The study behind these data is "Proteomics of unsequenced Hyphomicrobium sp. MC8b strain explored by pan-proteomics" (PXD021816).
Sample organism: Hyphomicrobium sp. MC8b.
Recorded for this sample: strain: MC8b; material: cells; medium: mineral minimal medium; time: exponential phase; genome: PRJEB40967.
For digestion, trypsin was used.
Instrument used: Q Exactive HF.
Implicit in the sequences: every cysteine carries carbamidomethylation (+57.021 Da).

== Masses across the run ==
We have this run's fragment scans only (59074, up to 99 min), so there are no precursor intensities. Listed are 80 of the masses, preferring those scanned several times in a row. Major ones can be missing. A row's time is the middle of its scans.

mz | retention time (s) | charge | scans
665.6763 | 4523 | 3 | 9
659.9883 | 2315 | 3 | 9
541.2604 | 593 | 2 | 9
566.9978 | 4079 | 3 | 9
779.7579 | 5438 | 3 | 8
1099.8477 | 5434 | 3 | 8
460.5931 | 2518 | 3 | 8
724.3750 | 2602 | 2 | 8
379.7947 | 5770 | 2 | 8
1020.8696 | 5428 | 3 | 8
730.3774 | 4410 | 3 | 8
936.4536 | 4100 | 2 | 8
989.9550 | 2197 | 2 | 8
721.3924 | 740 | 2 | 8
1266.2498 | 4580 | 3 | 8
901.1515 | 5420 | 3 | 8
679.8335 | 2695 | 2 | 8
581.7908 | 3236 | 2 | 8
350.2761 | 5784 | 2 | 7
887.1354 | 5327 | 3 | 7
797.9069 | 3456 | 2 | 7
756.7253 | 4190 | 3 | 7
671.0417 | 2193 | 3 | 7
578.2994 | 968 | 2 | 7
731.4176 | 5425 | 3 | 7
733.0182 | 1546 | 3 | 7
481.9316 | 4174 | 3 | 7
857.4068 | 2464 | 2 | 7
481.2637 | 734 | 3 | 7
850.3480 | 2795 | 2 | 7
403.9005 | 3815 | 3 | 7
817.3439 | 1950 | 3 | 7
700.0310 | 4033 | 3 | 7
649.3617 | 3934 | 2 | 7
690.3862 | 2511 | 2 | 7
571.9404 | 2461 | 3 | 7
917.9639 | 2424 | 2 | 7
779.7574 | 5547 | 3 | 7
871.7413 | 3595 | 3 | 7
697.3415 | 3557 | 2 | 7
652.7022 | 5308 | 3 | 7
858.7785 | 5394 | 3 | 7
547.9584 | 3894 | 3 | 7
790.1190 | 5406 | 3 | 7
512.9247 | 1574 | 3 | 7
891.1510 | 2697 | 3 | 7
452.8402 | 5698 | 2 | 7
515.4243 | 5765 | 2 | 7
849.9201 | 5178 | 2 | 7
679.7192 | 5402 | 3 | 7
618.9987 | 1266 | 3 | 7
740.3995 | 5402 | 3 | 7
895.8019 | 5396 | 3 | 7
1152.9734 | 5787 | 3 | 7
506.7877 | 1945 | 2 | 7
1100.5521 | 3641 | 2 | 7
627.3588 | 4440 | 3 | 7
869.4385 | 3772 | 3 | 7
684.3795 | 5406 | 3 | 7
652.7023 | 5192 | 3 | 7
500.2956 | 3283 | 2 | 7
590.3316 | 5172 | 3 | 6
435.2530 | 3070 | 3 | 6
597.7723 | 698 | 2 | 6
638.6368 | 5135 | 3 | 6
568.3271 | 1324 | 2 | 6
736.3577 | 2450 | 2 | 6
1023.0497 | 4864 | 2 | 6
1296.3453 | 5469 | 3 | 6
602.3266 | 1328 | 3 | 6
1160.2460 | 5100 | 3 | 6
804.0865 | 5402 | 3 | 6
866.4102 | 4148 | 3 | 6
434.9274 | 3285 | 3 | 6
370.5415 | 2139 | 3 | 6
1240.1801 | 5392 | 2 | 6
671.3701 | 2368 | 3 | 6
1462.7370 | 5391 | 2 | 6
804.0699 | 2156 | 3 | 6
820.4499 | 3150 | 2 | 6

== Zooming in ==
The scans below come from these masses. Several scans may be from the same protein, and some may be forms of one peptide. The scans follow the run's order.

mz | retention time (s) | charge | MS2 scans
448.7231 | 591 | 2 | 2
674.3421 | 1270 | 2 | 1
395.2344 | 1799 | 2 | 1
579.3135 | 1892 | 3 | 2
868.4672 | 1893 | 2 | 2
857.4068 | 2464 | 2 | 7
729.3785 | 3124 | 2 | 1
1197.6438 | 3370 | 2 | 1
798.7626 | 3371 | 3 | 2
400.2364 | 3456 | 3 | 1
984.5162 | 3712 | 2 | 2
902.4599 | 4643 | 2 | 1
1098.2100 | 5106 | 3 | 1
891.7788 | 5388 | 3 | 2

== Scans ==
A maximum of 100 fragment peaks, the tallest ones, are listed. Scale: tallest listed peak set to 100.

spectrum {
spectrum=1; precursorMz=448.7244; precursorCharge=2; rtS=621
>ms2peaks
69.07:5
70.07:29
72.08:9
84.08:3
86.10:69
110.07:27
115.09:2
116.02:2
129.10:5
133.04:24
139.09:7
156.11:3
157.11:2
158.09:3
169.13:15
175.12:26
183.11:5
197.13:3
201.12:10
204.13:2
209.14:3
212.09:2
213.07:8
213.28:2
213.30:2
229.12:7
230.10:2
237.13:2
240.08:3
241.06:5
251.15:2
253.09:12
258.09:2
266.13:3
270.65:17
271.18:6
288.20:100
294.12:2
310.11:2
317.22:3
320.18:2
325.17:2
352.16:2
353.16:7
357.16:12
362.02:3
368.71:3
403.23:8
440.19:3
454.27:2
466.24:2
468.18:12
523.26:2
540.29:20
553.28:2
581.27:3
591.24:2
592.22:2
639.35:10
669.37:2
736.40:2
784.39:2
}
Rank 1: CPVHDIR (99%)
Protein: DNA gyrase subunit A (gyrA, A0A1I7N2R8, Hyphomicrobium facile)
Peak assignments:
| m/z | ion |
|---|---|
| 288.20 | y(2) |
| 86.10 | immonium L/I |
| 70.07 | immonium P |
| 110.07 | immonium H |
| 175.12 | y(1) |
| 133.04 | a(1) |
| 540.29 | y(4) |
| 270.65 | y(4)^2+ |
| 169.13 | int PV-CO |
| 357.16 | b(3) |
| 253.09 | int HD |
| 639.35 | y(5) |
| 201.12 | int DI-CO |
| 72.08 | immonium V |
| 403.23 | y(3) |
| 229.12 | int DI |
| 271.18 | y(2)-NH3 |
| 209.14 | int VH-CO |
| 240.08 | b(2)-H2O |
| 368.71 | y(6)^2+ |
| 197.13 | int PV |
| 158.09 | y(1)-NH3 |
| 237.13 | int VH |
| 591.24 | b(5)-H2O |
| 258.09 | b(2) |
| 736.40 | y(6) |
| 230.10 | a(2) |
| 352.16 | int VHD |
| 523.26 | y(4)-NH3 |
| 157.11 | y(1)-H2O |
| 320.18 | y(5)^2+ |

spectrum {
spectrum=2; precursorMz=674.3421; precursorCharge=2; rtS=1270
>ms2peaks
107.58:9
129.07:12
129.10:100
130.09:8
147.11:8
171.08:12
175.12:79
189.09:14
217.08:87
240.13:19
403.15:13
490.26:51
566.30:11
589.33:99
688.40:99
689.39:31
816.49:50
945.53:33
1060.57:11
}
Rank 1: TDADEKVVSVER (99%)
Protein: DNA gyrase subunit A (gyrA, A0A1I7N2R8, Hyphomicrobium facile)
Peak assignments:
| m/z | ion |
|---|---|
| 688.40 | y(6) |
| 589.33 | y(5) |
| 217.08 | b(2) |
| 175.12 | y(1) |
| 490.26 | y(4) |
| 816.49 | y(7) |
| 945.53 | y(8) |
| 189.09 | a(2) |
| 403.15 | b(4) |
| 1060.57 | y(9) |
| 566.30 | y(10)^2+ |

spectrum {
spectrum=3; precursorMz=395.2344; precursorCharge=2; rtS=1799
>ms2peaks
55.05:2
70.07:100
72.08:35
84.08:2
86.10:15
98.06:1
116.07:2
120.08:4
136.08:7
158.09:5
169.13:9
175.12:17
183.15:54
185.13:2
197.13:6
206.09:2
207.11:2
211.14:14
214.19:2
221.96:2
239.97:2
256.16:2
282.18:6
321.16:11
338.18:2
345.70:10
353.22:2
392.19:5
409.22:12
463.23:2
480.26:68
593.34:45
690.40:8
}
Rank 1: VPLAAYR (99%)
Protein: DNA gyrase subunit A (gyrA, A0A1I7N2R8, Hyphomicrobium facile)
Peak assignments:
| m/z | ion |
|---|---|
| 70.07 | immonium P |
| 480.26 | y(4) |
| 183.15 | int PL-CO |
| 593.34 | y(5) |
| 72.08 | immonium V |
| 175.12 | y(1) |
| 86.10 | immonium L/I |
| 211.14 | int PL |
| 409.22 | y(3) |
| 321.16 | y(2)-NH3 |
| 345.70 | y(6)^2+ |
| 169.13 | a(2) |
| 690.40 | y(6) |
| 136.08 | immonium Y |
| 282.18 | int PLA |
| 197.13 | b(2) |
| 392.19 | y(3)-NH3 |
| 158.09 | y(1)-NH3 |
| 338.18 | y(2) |
| 185.13 | int LA |
| 463.23 | y(4)-NH3 |
| 353.22 | int PLAA |
| 256.16 | int LAA |

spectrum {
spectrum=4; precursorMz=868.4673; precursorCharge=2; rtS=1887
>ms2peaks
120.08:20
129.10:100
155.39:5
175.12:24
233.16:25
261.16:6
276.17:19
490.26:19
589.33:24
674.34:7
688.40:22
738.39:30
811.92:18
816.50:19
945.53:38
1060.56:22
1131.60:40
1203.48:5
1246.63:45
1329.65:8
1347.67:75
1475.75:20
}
Relative to scan 2, this peptide measures about 388.25 Da heavier. The peaks in common include scan 2's y(1), y(4), y(5), y(6), y(7), y(8) and y(9).
Rank 1: IFKTDADEKVVSVER (99%)
Protein: DNA gyrase subunit A (gyrA, A0A1I7N2R8, Hyphomicrobium facile)
Peak assignments:
| m/z | ion |
|---|---|
| 1347.67 | y(12) |
| 1246.63 | y(11) |
| 1131.60 | y(10) |
| 945.53 | y(8) |
| 738.39 | y(13)^2+ |
| 233.16 | a(2) |
| 175.12 | y(1) |
| 589.33 | y(5) |
| 688.40 | y(6) |
| 1060.56 | y(9) |
| 120.08 | immonium F |
| 1475.75 | y(13) |
| 276.17 | int FK |
| 816.50 | y(7) |
| 490.26 | y(4) |
| 811.92 | y(14)^2+ |
| 1329.65 | y(12)-H2O |
| 674.34 | y(12)^2+ |
| 261.16 | b(2) |

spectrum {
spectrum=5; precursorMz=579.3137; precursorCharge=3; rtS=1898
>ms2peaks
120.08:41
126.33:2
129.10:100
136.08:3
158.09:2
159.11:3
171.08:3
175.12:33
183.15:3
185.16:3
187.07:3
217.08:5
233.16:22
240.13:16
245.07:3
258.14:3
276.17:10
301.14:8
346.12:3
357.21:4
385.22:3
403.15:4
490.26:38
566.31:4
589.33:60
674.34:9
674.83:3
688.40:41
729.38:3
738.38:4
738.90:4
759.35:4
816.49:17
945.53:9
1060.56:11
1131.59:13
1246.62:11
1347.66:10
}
Same neutral mass as scan 4, in a different charge state and at about the same time. Recurring here: scan 4's y(7), y(8), y(9), y(10), y(11), y(12), y(12)^2+ and y(13)^2+.
Rank 1: IFKTDADEKVVSVER (99%)
Protein: DNA gyrase subunit A (gyrA, A0A1I7N2R8, Hyphomicrobium facile)
Peak assignments:
| m/z | ion |
|---|---|
| 589.33 | y(5) |
| 120.08 | immonium F |
| 688.40 | y(6) |
| 490.26 | y(4) |
| 175.12 | y(1) |
| 233.16 | a(2) |
| 816.49 | y(7) |
| 240.13 | int EK-H2O |
| 1131.59 | y(10) |
| 1246.62 | y(11) |
| 1060.56 | y(9) |
| 276.17 | int FK |
| 1347.66 | y(12) |
| 945.53 | y(8) |
| 674.34 | y(12)^2+ |
| 217.08 | int TD |
| 566.31 | y(10)^2+ |
| 357.21 | int EKV |
| 738.38 | y(13)^2+ |
| 403.15 | int TDAD |
| 245.07 | int DE |
| 729.38 | y(13)-H2O^2+ |
| 385.22 | y(3)-H2O |
| 258.14 | int EK |
| 187.07 | int DA |
| 158.09 | y(1)-NH3 |

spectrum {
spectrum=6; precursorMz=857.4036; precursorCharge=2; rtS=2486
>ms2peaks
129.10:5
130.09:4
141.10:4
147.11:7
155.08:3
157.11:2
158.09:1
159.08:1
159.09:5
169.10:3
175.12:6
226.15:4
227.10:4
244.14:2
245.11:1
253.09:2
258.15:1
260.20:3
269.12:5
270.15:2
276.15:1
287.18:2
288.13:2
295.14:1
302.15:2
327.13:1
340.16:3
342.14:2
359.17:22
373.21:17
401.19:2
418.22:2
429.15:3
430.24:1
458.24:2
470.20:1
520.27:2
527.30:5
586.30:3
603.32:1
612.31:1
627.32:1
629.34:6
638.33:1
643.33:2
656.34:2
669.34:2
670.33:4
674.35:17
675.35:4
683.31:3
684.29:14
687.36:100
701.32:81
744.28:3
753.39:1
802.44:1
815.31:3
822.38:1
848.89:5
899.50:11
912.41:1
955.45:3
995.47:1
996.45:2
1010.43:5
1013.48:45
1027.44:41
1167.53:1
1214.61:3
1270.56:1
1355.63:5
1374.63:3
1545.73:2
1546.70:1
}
Rank 1: APGNCWEPKPGFPEK (99%)
Peak assignments:
| m/z | ion |
|---|---|
| 373.21 | y(3) |
| 674.35 | y(6) |
| 899.50 | y(8) |
| 147.11 | y(1) |
| 129.10 | y(1)-H2O |
| 848.89 | parent-NH3^2+ |
| 159.09 | immonium W |
| 130.09 | y(1)-NH3 |
| 141.10 | a(2) |
| 1214.61 | y(10) |
| 169.10 | b(2) |
| 340.16 | b(4) |
| 815.31 | b(7) |
| 520.27 | y(4) |
| 656.34 | y(6)-H2O |
| 276.15 | y(2) |
| 258.15 | y(2)-H2O |
| 802.44 | y(7) |

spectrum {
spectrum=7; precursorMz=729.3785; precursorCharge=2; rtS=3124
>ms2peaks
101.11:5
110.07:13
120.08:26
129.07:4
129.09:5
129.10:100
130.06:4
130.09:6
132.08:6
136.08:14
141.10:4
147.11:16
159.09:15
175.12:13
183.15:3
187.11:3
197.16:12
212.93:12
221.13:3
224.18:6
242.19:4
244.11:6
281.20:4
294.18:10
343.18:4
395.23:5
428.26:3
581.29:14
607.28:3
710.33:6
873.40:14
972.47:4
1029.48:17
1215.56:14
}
Rank 1: KLWGVYEGETFK with an M+1 precursor (99%)
Protein: SH3-like domain-containing protein (SAMN04488557_3436, A0A1I7NTL8, Hyphomicrobium facile)
Peak assignments:
| m/z | ion |
|---|---|
| 129.10 | y(1)-H2O |
| 120.08 | immonium F |
| 1029.48 | y(9) |
| 147.11 | y(1) |
| 159.09 | immonium W |
| 873.40 | y(7) |
| 136.08 | immonium Y |
| 581.29 | y(5) |
| 1215.56 | y(10) |
| 294.18 | y(2) |
| 224.18 | b(2)-H2O |
| 130.09 | y(1)-NH3 |
| 710.33 | y(6) |
| 244.11 | int WG |
| 395.23 | y(3) |
| 101.11 | a(1) |
| 242.19 | b(2) |
| 972.47 | y(8) |
| 428.26 | b(3) |

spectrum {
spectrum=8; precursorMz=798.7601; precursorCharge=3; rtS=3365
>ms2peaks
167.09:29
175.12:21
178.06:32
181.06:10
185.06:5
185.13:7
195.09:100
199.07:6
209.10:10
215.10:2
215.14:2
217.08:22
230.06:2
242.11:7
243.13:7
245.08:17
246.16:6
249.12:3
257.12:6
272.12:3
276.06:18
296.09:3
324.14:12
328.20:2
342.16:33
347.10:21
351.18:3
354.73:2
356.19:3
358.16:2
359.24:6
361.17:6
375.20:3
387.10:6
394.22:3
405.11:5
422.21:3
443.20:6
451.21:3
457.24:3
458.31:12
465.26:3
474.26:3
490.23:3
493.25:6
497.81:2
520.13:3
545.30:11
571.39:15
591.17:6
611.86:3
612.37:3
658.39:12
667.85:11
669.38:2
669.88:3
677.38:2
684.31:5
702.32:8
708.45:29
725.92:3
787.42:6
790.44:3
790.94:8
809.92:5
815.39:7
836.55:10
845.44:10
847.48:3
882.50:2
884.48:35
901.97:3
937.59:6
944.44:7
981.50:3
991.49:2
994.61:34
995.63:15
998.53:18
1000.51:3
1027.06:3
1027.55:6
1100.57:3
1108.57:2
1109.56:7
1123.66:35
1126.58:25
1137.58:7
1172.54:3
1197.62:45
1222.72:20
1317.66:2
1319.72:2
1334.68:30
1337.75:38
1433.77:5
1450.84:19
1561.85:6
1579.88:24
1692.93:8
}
Rank 1: GHFTSTAIELDVEGTKHIVLAR (90%)
Peak assignments:
| m/z | ion |
|---|---|
| 195.09 | b(2) |
| 1337.75 | y(12) |
| 1123.66 | y(10) |
| 994.61 | y(9) |
| 342.16 | b(3) |
| 167.09 | a(2) |
| 708.45 | y(6) |
| 1579.88 | y(14) |
| 175.12 | y(1) |
| 1222.72 | y(11) |
| 1450.84 | y(13) |
| 571.39 | y(5) |
| 458.31 | y(4) |
| 324.14 | b(3)-H2O |
| 836.55 | y(7) |
| 702.32 | b(7) |
| 944.44 | b(9) |
| 185.13 | int AI |
| 243.13 | int IE |
| 815.39 | b(8) |
| 359.24 | y(3) |
| 1561.85 | y(14)-H2O |
| 361.17 | int TSTA |
| 246.16 | y(2) |
| 937.59 | y(8) |
| 1027.55 | y(19)^2+ 13C |
| 443.20 | b(4) |
| 684.31 | b(7)-H2O |
| 1027.06 | y(19)^2+ |
| 612.37 | y(11)^2+ 13C |
| 790.44 | y(14)^2+ |
| 611.86 | y(11)^2+ |
| 669.88 | y(12)^2+ 13C |
| 1172.54 | b(11) |
| 249.12 | int FT |
| 725.92 | y(13)^2+ |
| 669.38 | y(12)^2+ |
| 215.14 | int IE-CO |
| 215.10 | int DV |
| 497.81 | y(9)^2+ |
| 354.73 | y(6)^2+ |
| 882.50 | y(16)^2+ |

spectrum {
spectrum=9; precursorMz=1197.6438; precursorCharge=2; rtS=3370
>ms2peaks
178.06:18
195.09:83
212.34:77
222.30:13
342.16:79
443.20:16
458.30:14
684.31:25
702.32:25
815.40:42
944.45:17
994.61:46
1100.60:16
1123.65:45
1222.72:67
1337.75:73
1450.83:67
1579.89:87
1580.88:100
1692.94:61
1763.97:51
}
Same neutral mass as scan 8, at another charge and at about the same time. The peaks in common include scan 8's b(9), y(4), y(9), y(10), y(11), y(12), y(13) and y(14).
Rank 1: GHFTSTAIELDVEGTKHIVLAR (99%)
Peak assignments:
| m/z | ion |
|---|---|
| 1580.88 | y(14) 13C |
| 1579.89 | y(14) |
| 195.09 | b(2) |
| 342.16 | b(3) |
| 1337.75 | y(12) |
| 1222.72 | y(11) |
| 1450.83 | y(13) |
| 1692.94 | y(15) |
| 1763.97 | y(16) |
| 994.61 | y(9) |
| 1123.65 | y(10) |
| 815.40 | b(8) |
| 702.32 | b(7) |
| 684.31 | b(7)-H2O |
| 944.45 | b(9) |
| 1100.60 | y(20)^2+ |
| 443.20 | b(4) |
| 458.30 | y(4) |

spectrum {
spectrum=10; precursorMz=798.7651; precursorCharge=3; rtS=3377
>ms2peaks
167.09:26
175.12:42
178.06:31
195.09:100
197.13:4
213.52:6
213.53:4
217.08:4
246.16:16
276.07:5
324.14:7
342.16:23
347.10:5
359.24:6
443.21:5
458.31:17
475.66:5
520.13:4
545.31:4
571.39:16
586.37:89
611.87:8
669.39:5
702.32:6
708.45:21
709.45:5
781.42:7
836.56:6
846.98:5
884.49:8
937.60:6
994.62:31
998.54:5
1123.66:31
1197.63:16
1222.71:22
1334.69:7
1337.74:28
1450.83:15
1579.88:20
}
The same neutral mass as scan 9, at another charge and at about the same time. The peaks in common include that scan's b(7), y(4), y(9), y(10), y(11), y(12), y(13) and y(14).
Rank 1: GHFTSTAIELDVEGTKHIVLAR (99%)
Peak assignments:
| m/z | ion |
|---|---|
| 195.09 | b(2) |
| 175.12 | y(1) |
| 994.62 | y(9) |
| 1123.66 | y(10) |
| 1337.74 | y(12) |
| 167.09 | a(2) |
| 342.16 | b(3) |
| 1222.71 | y(11) |
| 708.45 | y(6) |
| 1579.88 | y(14) |
| 458.31 | y(4) |
| 571.39 | y(5) |
| 246.16 | y(2) |
| 1450.83 | y(13) |
| 611.87 | y(11)^2+ |
| 324.14 | b(3)-H2O |
| 937.60 | y(8) |
| 836.56 | y(7) |
| 359.24 | y(3) |
| 702.32 | b(7) |
| 846.98 | y(15)^2+ |
| 669.39 | y(12)^2+ |
| 443.21 | b(4) |

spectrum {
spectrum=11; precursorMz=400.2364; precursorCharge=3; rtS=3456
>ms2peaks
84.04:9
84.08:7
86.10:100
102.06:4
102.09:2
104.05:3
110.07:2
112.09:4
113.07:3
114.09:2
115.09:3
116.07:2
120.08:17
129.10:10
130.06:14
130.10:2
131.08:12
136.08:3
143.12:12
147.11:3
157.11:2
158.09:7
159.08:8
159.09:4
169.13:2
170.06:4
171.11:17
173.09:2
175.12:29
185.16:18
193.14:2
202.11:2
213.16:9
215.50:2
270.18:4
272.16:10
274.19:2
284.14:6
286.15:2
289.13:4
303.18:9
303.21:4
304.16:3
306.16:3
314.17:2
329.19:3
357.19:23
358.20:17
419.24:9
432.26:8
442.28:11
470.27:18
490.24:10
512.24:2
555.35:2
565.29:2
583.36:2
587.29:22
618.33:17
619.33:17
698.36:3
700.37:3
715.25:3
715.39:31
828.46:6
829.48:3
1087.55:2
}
Rank 1: TGLVLPWERK (99%)
Protein: SH3-like domain-containing protein (SAMN04488557_3436, A0A1I7NTL8, Hyphomicrobium facile)
Peak assignments:
| m/z | ion |
|---|---|
| 86.10 | immonium L/I |
| 715.39 | y(5) |
| 358.20 | y(5)^2+ |
| 618.33 | y(4) |
| 131.08 | a(2) |
| 129.10 | y(1)-H2O |
| 272.16 | b(3) |
| 84.04 | immonium E-H2O |
| 432.26 | y(3) |
| 159.08 | b(2) |
| 84.08 | immonium K-NH3 |
| 828.46 | y(6) |
| 102.06 | immonium E |
| 270.18 | int GLV |
| 303.21 | y(2) |
| 112.09 | immonium R-NH3 |
| 159.09 | immonium W |
| 698.36 | y(5)-NH3 |
| 147.11 | y(1) |

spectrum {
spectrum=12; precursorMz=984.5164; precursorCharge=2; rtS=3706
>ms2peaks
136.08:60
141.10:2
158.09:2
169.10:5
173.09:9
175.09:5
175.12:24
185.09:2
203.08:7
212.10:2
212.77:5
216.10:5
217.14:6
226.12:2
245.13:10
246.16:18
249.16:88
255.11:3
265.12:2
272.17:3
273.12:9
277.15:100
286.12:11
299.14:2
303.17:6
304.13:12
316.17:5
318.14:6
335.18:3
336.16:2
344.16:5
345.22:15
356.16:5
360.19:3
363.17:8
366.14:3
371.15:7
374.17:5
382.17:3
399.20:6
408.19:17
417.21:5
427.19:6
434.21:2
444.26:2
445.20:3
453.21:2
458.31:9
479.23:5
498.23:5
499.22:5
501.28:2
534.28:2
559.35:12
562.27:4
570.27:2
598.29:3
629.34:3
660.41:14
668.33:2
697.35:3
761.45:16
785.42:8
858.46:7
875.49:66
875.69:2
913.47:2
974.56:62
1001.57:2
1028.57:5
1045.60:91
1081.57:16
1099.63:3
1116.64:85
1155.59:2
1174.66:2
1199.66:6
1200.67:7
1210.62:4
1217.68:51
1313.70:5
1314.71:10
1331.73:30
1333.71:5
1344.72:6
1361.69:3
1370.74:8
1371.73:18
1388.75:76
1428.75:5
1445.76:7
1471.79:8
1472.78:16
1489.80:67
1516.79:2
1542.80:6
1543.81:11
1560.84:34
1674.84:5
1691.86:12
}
Rank 1: YLEATGNTAAVNTTTLVAR with an M+2 precursor (99%)
Peak assignments:
| m/z | ion |
|---|---|
| 277.15 | b(2) |
| 1045.60 | y(10) |
| 249.16 | a(2) |
| 1116.64 | y(11) |
| 1388.75 | y(14) |
| 1489.80 | y(15) |
| 875.49 | y(8) |
| 974.56 | y(9) |
| 136.08 | immonium Y |
| 1217.68 | y(12) |
| 1560.84 | y(16) |
| 1331.73 | y(13) |
| 175.12 | y(1) |
| 246.16 | y(2) |
| 1371.73 | y(14)-NH3 |
| 761.45 | y(7) |
| 1472.78 | y(15)-NH3 |
| 345.22 | y(3) |
| 660.41 | y(6) |
| 559.35 | y(5) |
| 1543.81 | y(16)-NH3 |
| 1314.71 | y(13)-NH3 |
| 273.12 | int TGN |
| 458.31 | y(4) |
| 173.09 | int AT |
| 1471.79 | y(15)-H2O |
| 1370.74 | y(14)-H2O |
| 858.46 | y(8)-NH3 |
| 1200.67 | y(12)-NH3 |
| 1028.57 | y(10)-NH3 |
| 374.17 | int TGNT |
| 216.10 | int NT |
| 344.16 | int ATGN |
| 255.11 | int TGN-H2O |
| 158.09 | y(1)-NH3 |

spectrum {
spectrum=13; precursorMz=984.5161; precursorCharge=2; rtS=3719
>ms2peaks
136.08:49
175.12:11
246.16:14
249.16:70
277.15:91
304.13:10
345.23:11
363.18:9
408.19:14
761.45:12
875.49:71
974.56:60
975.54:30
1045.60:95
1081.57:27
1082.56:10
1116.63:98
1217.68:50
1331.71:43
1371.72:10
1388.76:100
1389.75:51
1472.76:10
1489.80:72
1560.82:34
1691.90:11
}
Rank 1: YLEATGNTAAVNTTTLVAR with an M+2 precursor (99%)
Peak assignments:
| m/z | ion |
|---|---|
| 1388.76 | y(14) |
| 1116.63 | y(11) |
| 1045.60 | y(10) |
| 277.15 | b(2) |
| 1489.80 | y(15) |
| 875.49 | y(8) |
| 249.16 | a(2) |
| 974.56 | y(9) |
| 1217.68 | y(12) |
| 136.08 | immonium Y |
| 1331.71 | y(13) |
| 1560.82 | y(16) |
| 246.16 | y(2) |
| 761.45 | y(7) |
| 345.23 | y(3) |
| 175.12 | y(1) |
| 1472.76 | y(15)-NH3 |
| 1371.72 | y(14)-NH3 |

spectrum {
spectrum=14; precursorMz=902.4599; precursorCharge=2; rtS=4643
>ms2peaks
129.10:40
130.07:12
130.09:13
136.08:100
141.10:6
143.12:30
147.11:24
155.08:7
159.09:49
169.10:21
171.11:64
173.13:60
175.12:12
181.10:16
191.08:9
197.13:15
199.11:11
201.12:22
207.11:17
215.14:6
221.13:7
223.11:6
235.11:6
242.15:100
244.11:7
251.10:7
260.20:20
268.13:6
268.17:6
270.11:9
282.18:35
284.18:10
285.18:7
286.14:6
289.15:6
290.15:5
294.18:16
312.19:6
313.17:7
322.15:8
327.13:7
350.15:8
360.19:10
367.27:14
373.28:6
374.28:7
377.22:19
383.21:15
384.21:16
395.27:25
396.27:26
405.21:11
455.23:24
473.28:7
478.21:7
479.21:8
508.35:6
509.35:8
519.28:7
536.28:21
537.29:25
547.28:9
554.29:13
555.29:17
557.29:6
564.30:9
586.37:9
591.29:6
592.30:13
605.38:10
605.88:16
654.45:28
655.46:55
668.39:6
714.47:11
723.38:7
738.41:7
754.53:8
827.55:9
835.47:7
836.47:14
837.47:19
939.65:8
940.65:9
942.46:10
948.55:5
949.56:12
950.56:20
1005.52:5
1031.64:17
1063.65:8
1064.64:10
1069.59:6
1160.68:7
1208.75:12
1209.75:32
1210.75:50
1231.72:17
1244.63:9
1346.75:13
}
Rank 1: unknown

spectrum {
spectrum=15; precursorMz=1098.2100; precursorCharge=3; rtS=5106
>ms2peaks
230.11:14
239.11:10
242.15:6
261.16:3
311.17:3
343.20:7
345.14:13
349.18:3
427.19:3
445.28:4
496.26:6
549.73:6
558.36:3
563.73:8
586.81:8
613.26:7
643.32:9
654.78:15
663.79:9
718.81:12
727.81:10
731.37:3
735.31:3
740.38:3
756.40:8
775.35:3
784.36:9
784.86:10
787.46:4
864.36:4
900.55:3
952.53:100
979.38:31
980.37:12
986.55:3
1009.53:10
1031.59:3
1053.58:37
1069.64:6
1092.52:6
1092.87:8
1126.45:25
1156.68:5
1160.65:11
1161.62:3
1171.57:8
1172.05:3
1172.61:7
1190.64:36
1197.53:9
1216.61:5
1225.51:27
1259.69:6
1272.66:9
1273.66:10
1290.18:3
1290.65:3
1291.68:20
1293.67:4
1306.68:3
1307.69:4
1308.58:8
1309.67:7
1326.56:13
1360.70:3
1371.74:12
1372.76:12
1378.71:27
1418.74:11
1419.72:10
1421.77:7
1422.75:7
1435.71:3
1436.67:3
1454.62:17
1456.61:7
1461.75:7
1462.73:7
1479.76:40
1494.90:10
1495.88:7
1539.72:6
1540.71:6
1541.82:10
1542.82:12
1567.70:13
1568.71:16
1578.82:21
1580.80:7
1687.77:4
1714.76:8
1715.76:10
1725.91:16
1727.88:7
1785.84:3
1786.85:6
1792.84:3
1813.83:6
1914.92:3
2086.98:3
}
Rank 1: SGMSTRDEDFVTQLFVTSTHTPVLFFSSR (90%)
Protein: DNA gyrase subunit A (gyrA, A0A1I7N2R8, Hyphomicrobium facile)
Peak assignments:
| m/z | ion |
|---|---|
| 952.53 | y(8) |
| 1479.76 | y(13) |
| 1053.58 | y(9) |
| 1190.64 | y(10) |
| 979.38 | b(9) |
| 1225.51 | b(11) |
| 1378.71 | y(12) |
| 1126.45 | b(10) |
| 1578.82 | y(14) |
| 1291.68 | y(11) |
| 1454.62 | b(13) |
| 1568.71 | b(14) 13C |
| 1725.91 | y(15) |
| 654.78 | b(12)-H2O^2+ |
| 230.11 | int TQ |
| 1326.56 | b(12) |
| 1567.70 | b(14) |
| 718.81 | b(13)-H2O^2+ |
| 784.86 | b(14)^2+ 13C |
| 239.11 | int TH |
| 1715.76 | b(15) 13C |
| 1273.66 | y(11)-H2O |
| 727.81 | b(13)^2+ |
| 663.79 | b(12)^2+ |
| 784.36 | b(14)^2+ |
| 643.32 | y(5) |
| 1197.53 | a(11) |
| 1714.76 | b(15) |
| 586.81 | y(10)-H2O^2+ |
| 756.40 | y(6) |
| 563.73 | b(10)^2+ |
| 343.20 | int TQL |
| 1461.75 | y(13)-H2O |
| 1462.73 | y(13)-NH3 |
| 1172.61 | y(10)-H2O |
| 613.26 | b(11)^2+ |
| 1540.71 | a(14) 13C |
| 1092.52 | parent-NH3^3+ |
| 496.26 | y(4) |
| 242.15 | int QL |
| 1539.72 | a(14) |
| 1813.83 | b(16) |
| 1786.85 | a(16) 13C |
| 864.36 | b(8) |
| 261.16 | int LF |
| 740.38 | y(13)^2+ |
| 349.18 | y(3) |
| 1360.70 | y(12)-H2O |
| 1785.84 | a(16) |
| 735.31 | b(7) |
| 427.19 | int TSTH |
| 775.35 | b(14)-H2O^2+ |
| 731.37 | y(13)-H2O^2+ |

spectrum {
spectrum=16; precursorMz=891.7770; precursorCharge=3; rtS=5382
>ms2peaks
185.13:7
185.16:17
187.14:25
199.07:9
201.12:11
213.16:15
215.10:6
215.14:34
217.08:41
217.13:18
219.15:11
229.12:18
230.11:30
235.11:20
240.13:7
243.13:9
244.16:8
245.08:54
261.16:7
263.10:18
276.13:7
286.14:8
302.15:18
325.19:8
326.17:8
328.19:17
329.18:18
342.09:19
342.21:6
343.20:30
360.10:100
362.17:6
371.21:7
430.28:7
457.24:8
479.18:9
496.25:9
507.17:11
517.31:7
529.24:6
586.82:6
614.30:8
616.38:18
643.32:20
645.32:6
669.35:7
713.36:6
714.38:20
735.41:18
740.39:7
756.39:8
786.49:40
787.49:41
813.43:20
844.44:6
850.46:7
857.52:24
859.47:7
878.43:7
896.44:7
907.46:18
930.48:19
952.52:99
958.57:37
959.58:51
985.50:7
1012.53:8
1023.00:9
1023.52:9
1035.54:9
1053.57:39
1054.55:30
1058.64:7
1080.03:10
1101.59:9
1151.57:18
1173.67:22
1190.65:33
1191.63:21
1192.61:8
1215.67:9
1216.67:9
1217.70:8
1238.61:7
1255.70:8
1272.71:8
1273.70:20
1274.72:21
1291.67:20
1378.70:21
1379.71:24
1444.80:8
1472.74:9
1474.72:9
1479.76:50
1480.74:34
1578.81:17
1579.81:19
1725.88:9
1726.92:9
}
Against scan 15, the neutral mass is about 619.30 Da lighter. Shared peaks include scan 15's y(9), y(10), y(11), y(12), y(13), y(13)^2+, y(14) and y(15).
Rank 1: DEDFVTQLFVTSTHTPVLFFSSR (99%)
Protein: DNA gyrase subunit A (gyrA, A0A1I7N2R8, Hyphomicrobium facile)
Peak assignments:
| m/z | ion |
|---|---|
| 360.10 | b(3) |
| 952.52 | y(8) |
| 245.08 | b(2) |
| 1479.76 | y(13) |
| 217.08 | a(2) |
| 1053.57 | y(9) |
| 1190.65 | y(10) |
| 343.20 | int TQL |
| 1379.71 | y(12) 13C |
| 1378.70 | y(12) |
| 643.32 | y(5) |
| 1291.67 | y(11) |
| 1579.81 | y(14) 13C |
| 342.09 | b(3)-H2O |
| 329.18 | int VTQ |
| 1578.81 | y(14) |
| 507.17 | b(4) |
| 496.25 | y(4) |
| 1035.54 | y(9)-H2O |
| 1725.88 | y(15) |
| 479.18 | a(4) |
| 325.19 | int TQL-H2O |
| 740.39 | y(13)^2+ |
| 586.82 | y(10)-H2O^2+ |
| 362.17 | int DFV |
Probably co-isolated: VGDWALAVGNPFGLGGTVTAGIVSALAR (3+), giving y(4) 430.28, y(5) 517.31, b(5) 529.24, y(6) 616.38, b(7) 713.36, y(9) 857.52, y(10) 958.57

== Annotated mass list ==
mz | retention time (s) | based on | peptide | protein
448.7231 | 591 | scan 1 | CPVHDIR | gyrA
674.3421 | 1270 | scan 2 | TDADEKVVSVER | gyrA
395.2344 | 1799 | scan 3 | VPLAAYR | gyrA
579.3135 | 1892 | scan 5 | IFKTDADEKVVSVER | gyrA
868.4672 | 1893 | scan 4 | IFKTDADEKVVSVER | gyrA
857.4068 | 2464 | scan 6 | APGNCWEPKPGFPEK | -
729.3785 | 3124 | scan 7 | KLWGVYEGETFK with an M+1 precursor | SH3-like domain-containing protein (A0A1I7NTL8)
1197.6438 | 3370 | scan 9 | GHFTSTAIELDVEGTKHIVLAR | -
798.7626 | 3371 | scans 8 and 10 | GHFTSTAIELDVEGTKHIVLAR | -
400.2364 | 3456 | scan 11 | TGLVLPWERK | SH3-like domain-containing protein (A0A1I7NTL8)
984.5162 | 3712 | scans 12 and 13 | YLEATGNTAAVNTTTLVAR with an M+2 precursor | -
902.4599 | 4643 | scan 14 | not assigned | -
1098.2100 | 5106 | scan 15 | SGMSTRDEDFVTQLFVTSTHTPVLFFSSR | gyrA
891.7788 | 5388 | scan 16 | DEDFVTQLFVTSTHTPVLFFSSR | gyrA

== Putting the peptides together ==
- Scans 1, 2, 3, 4, 5, 15 and 16: 6 peptides of DNA gyrase subunit A (gyrA, A0A1I7N2R8, Hyphomicrobium facile). These scans cover residues 553-559, 569-597, 869-875 and 886-900 of its 914 residues.
- Scans 7 and 11: 2 peptides of SH3-like domain-containing protein (SAMN04488557_3436, A0A1I7NTL8, Hyphomicrobium facile). These scans cover residues 148-157 and 212-223 of its 223 residues.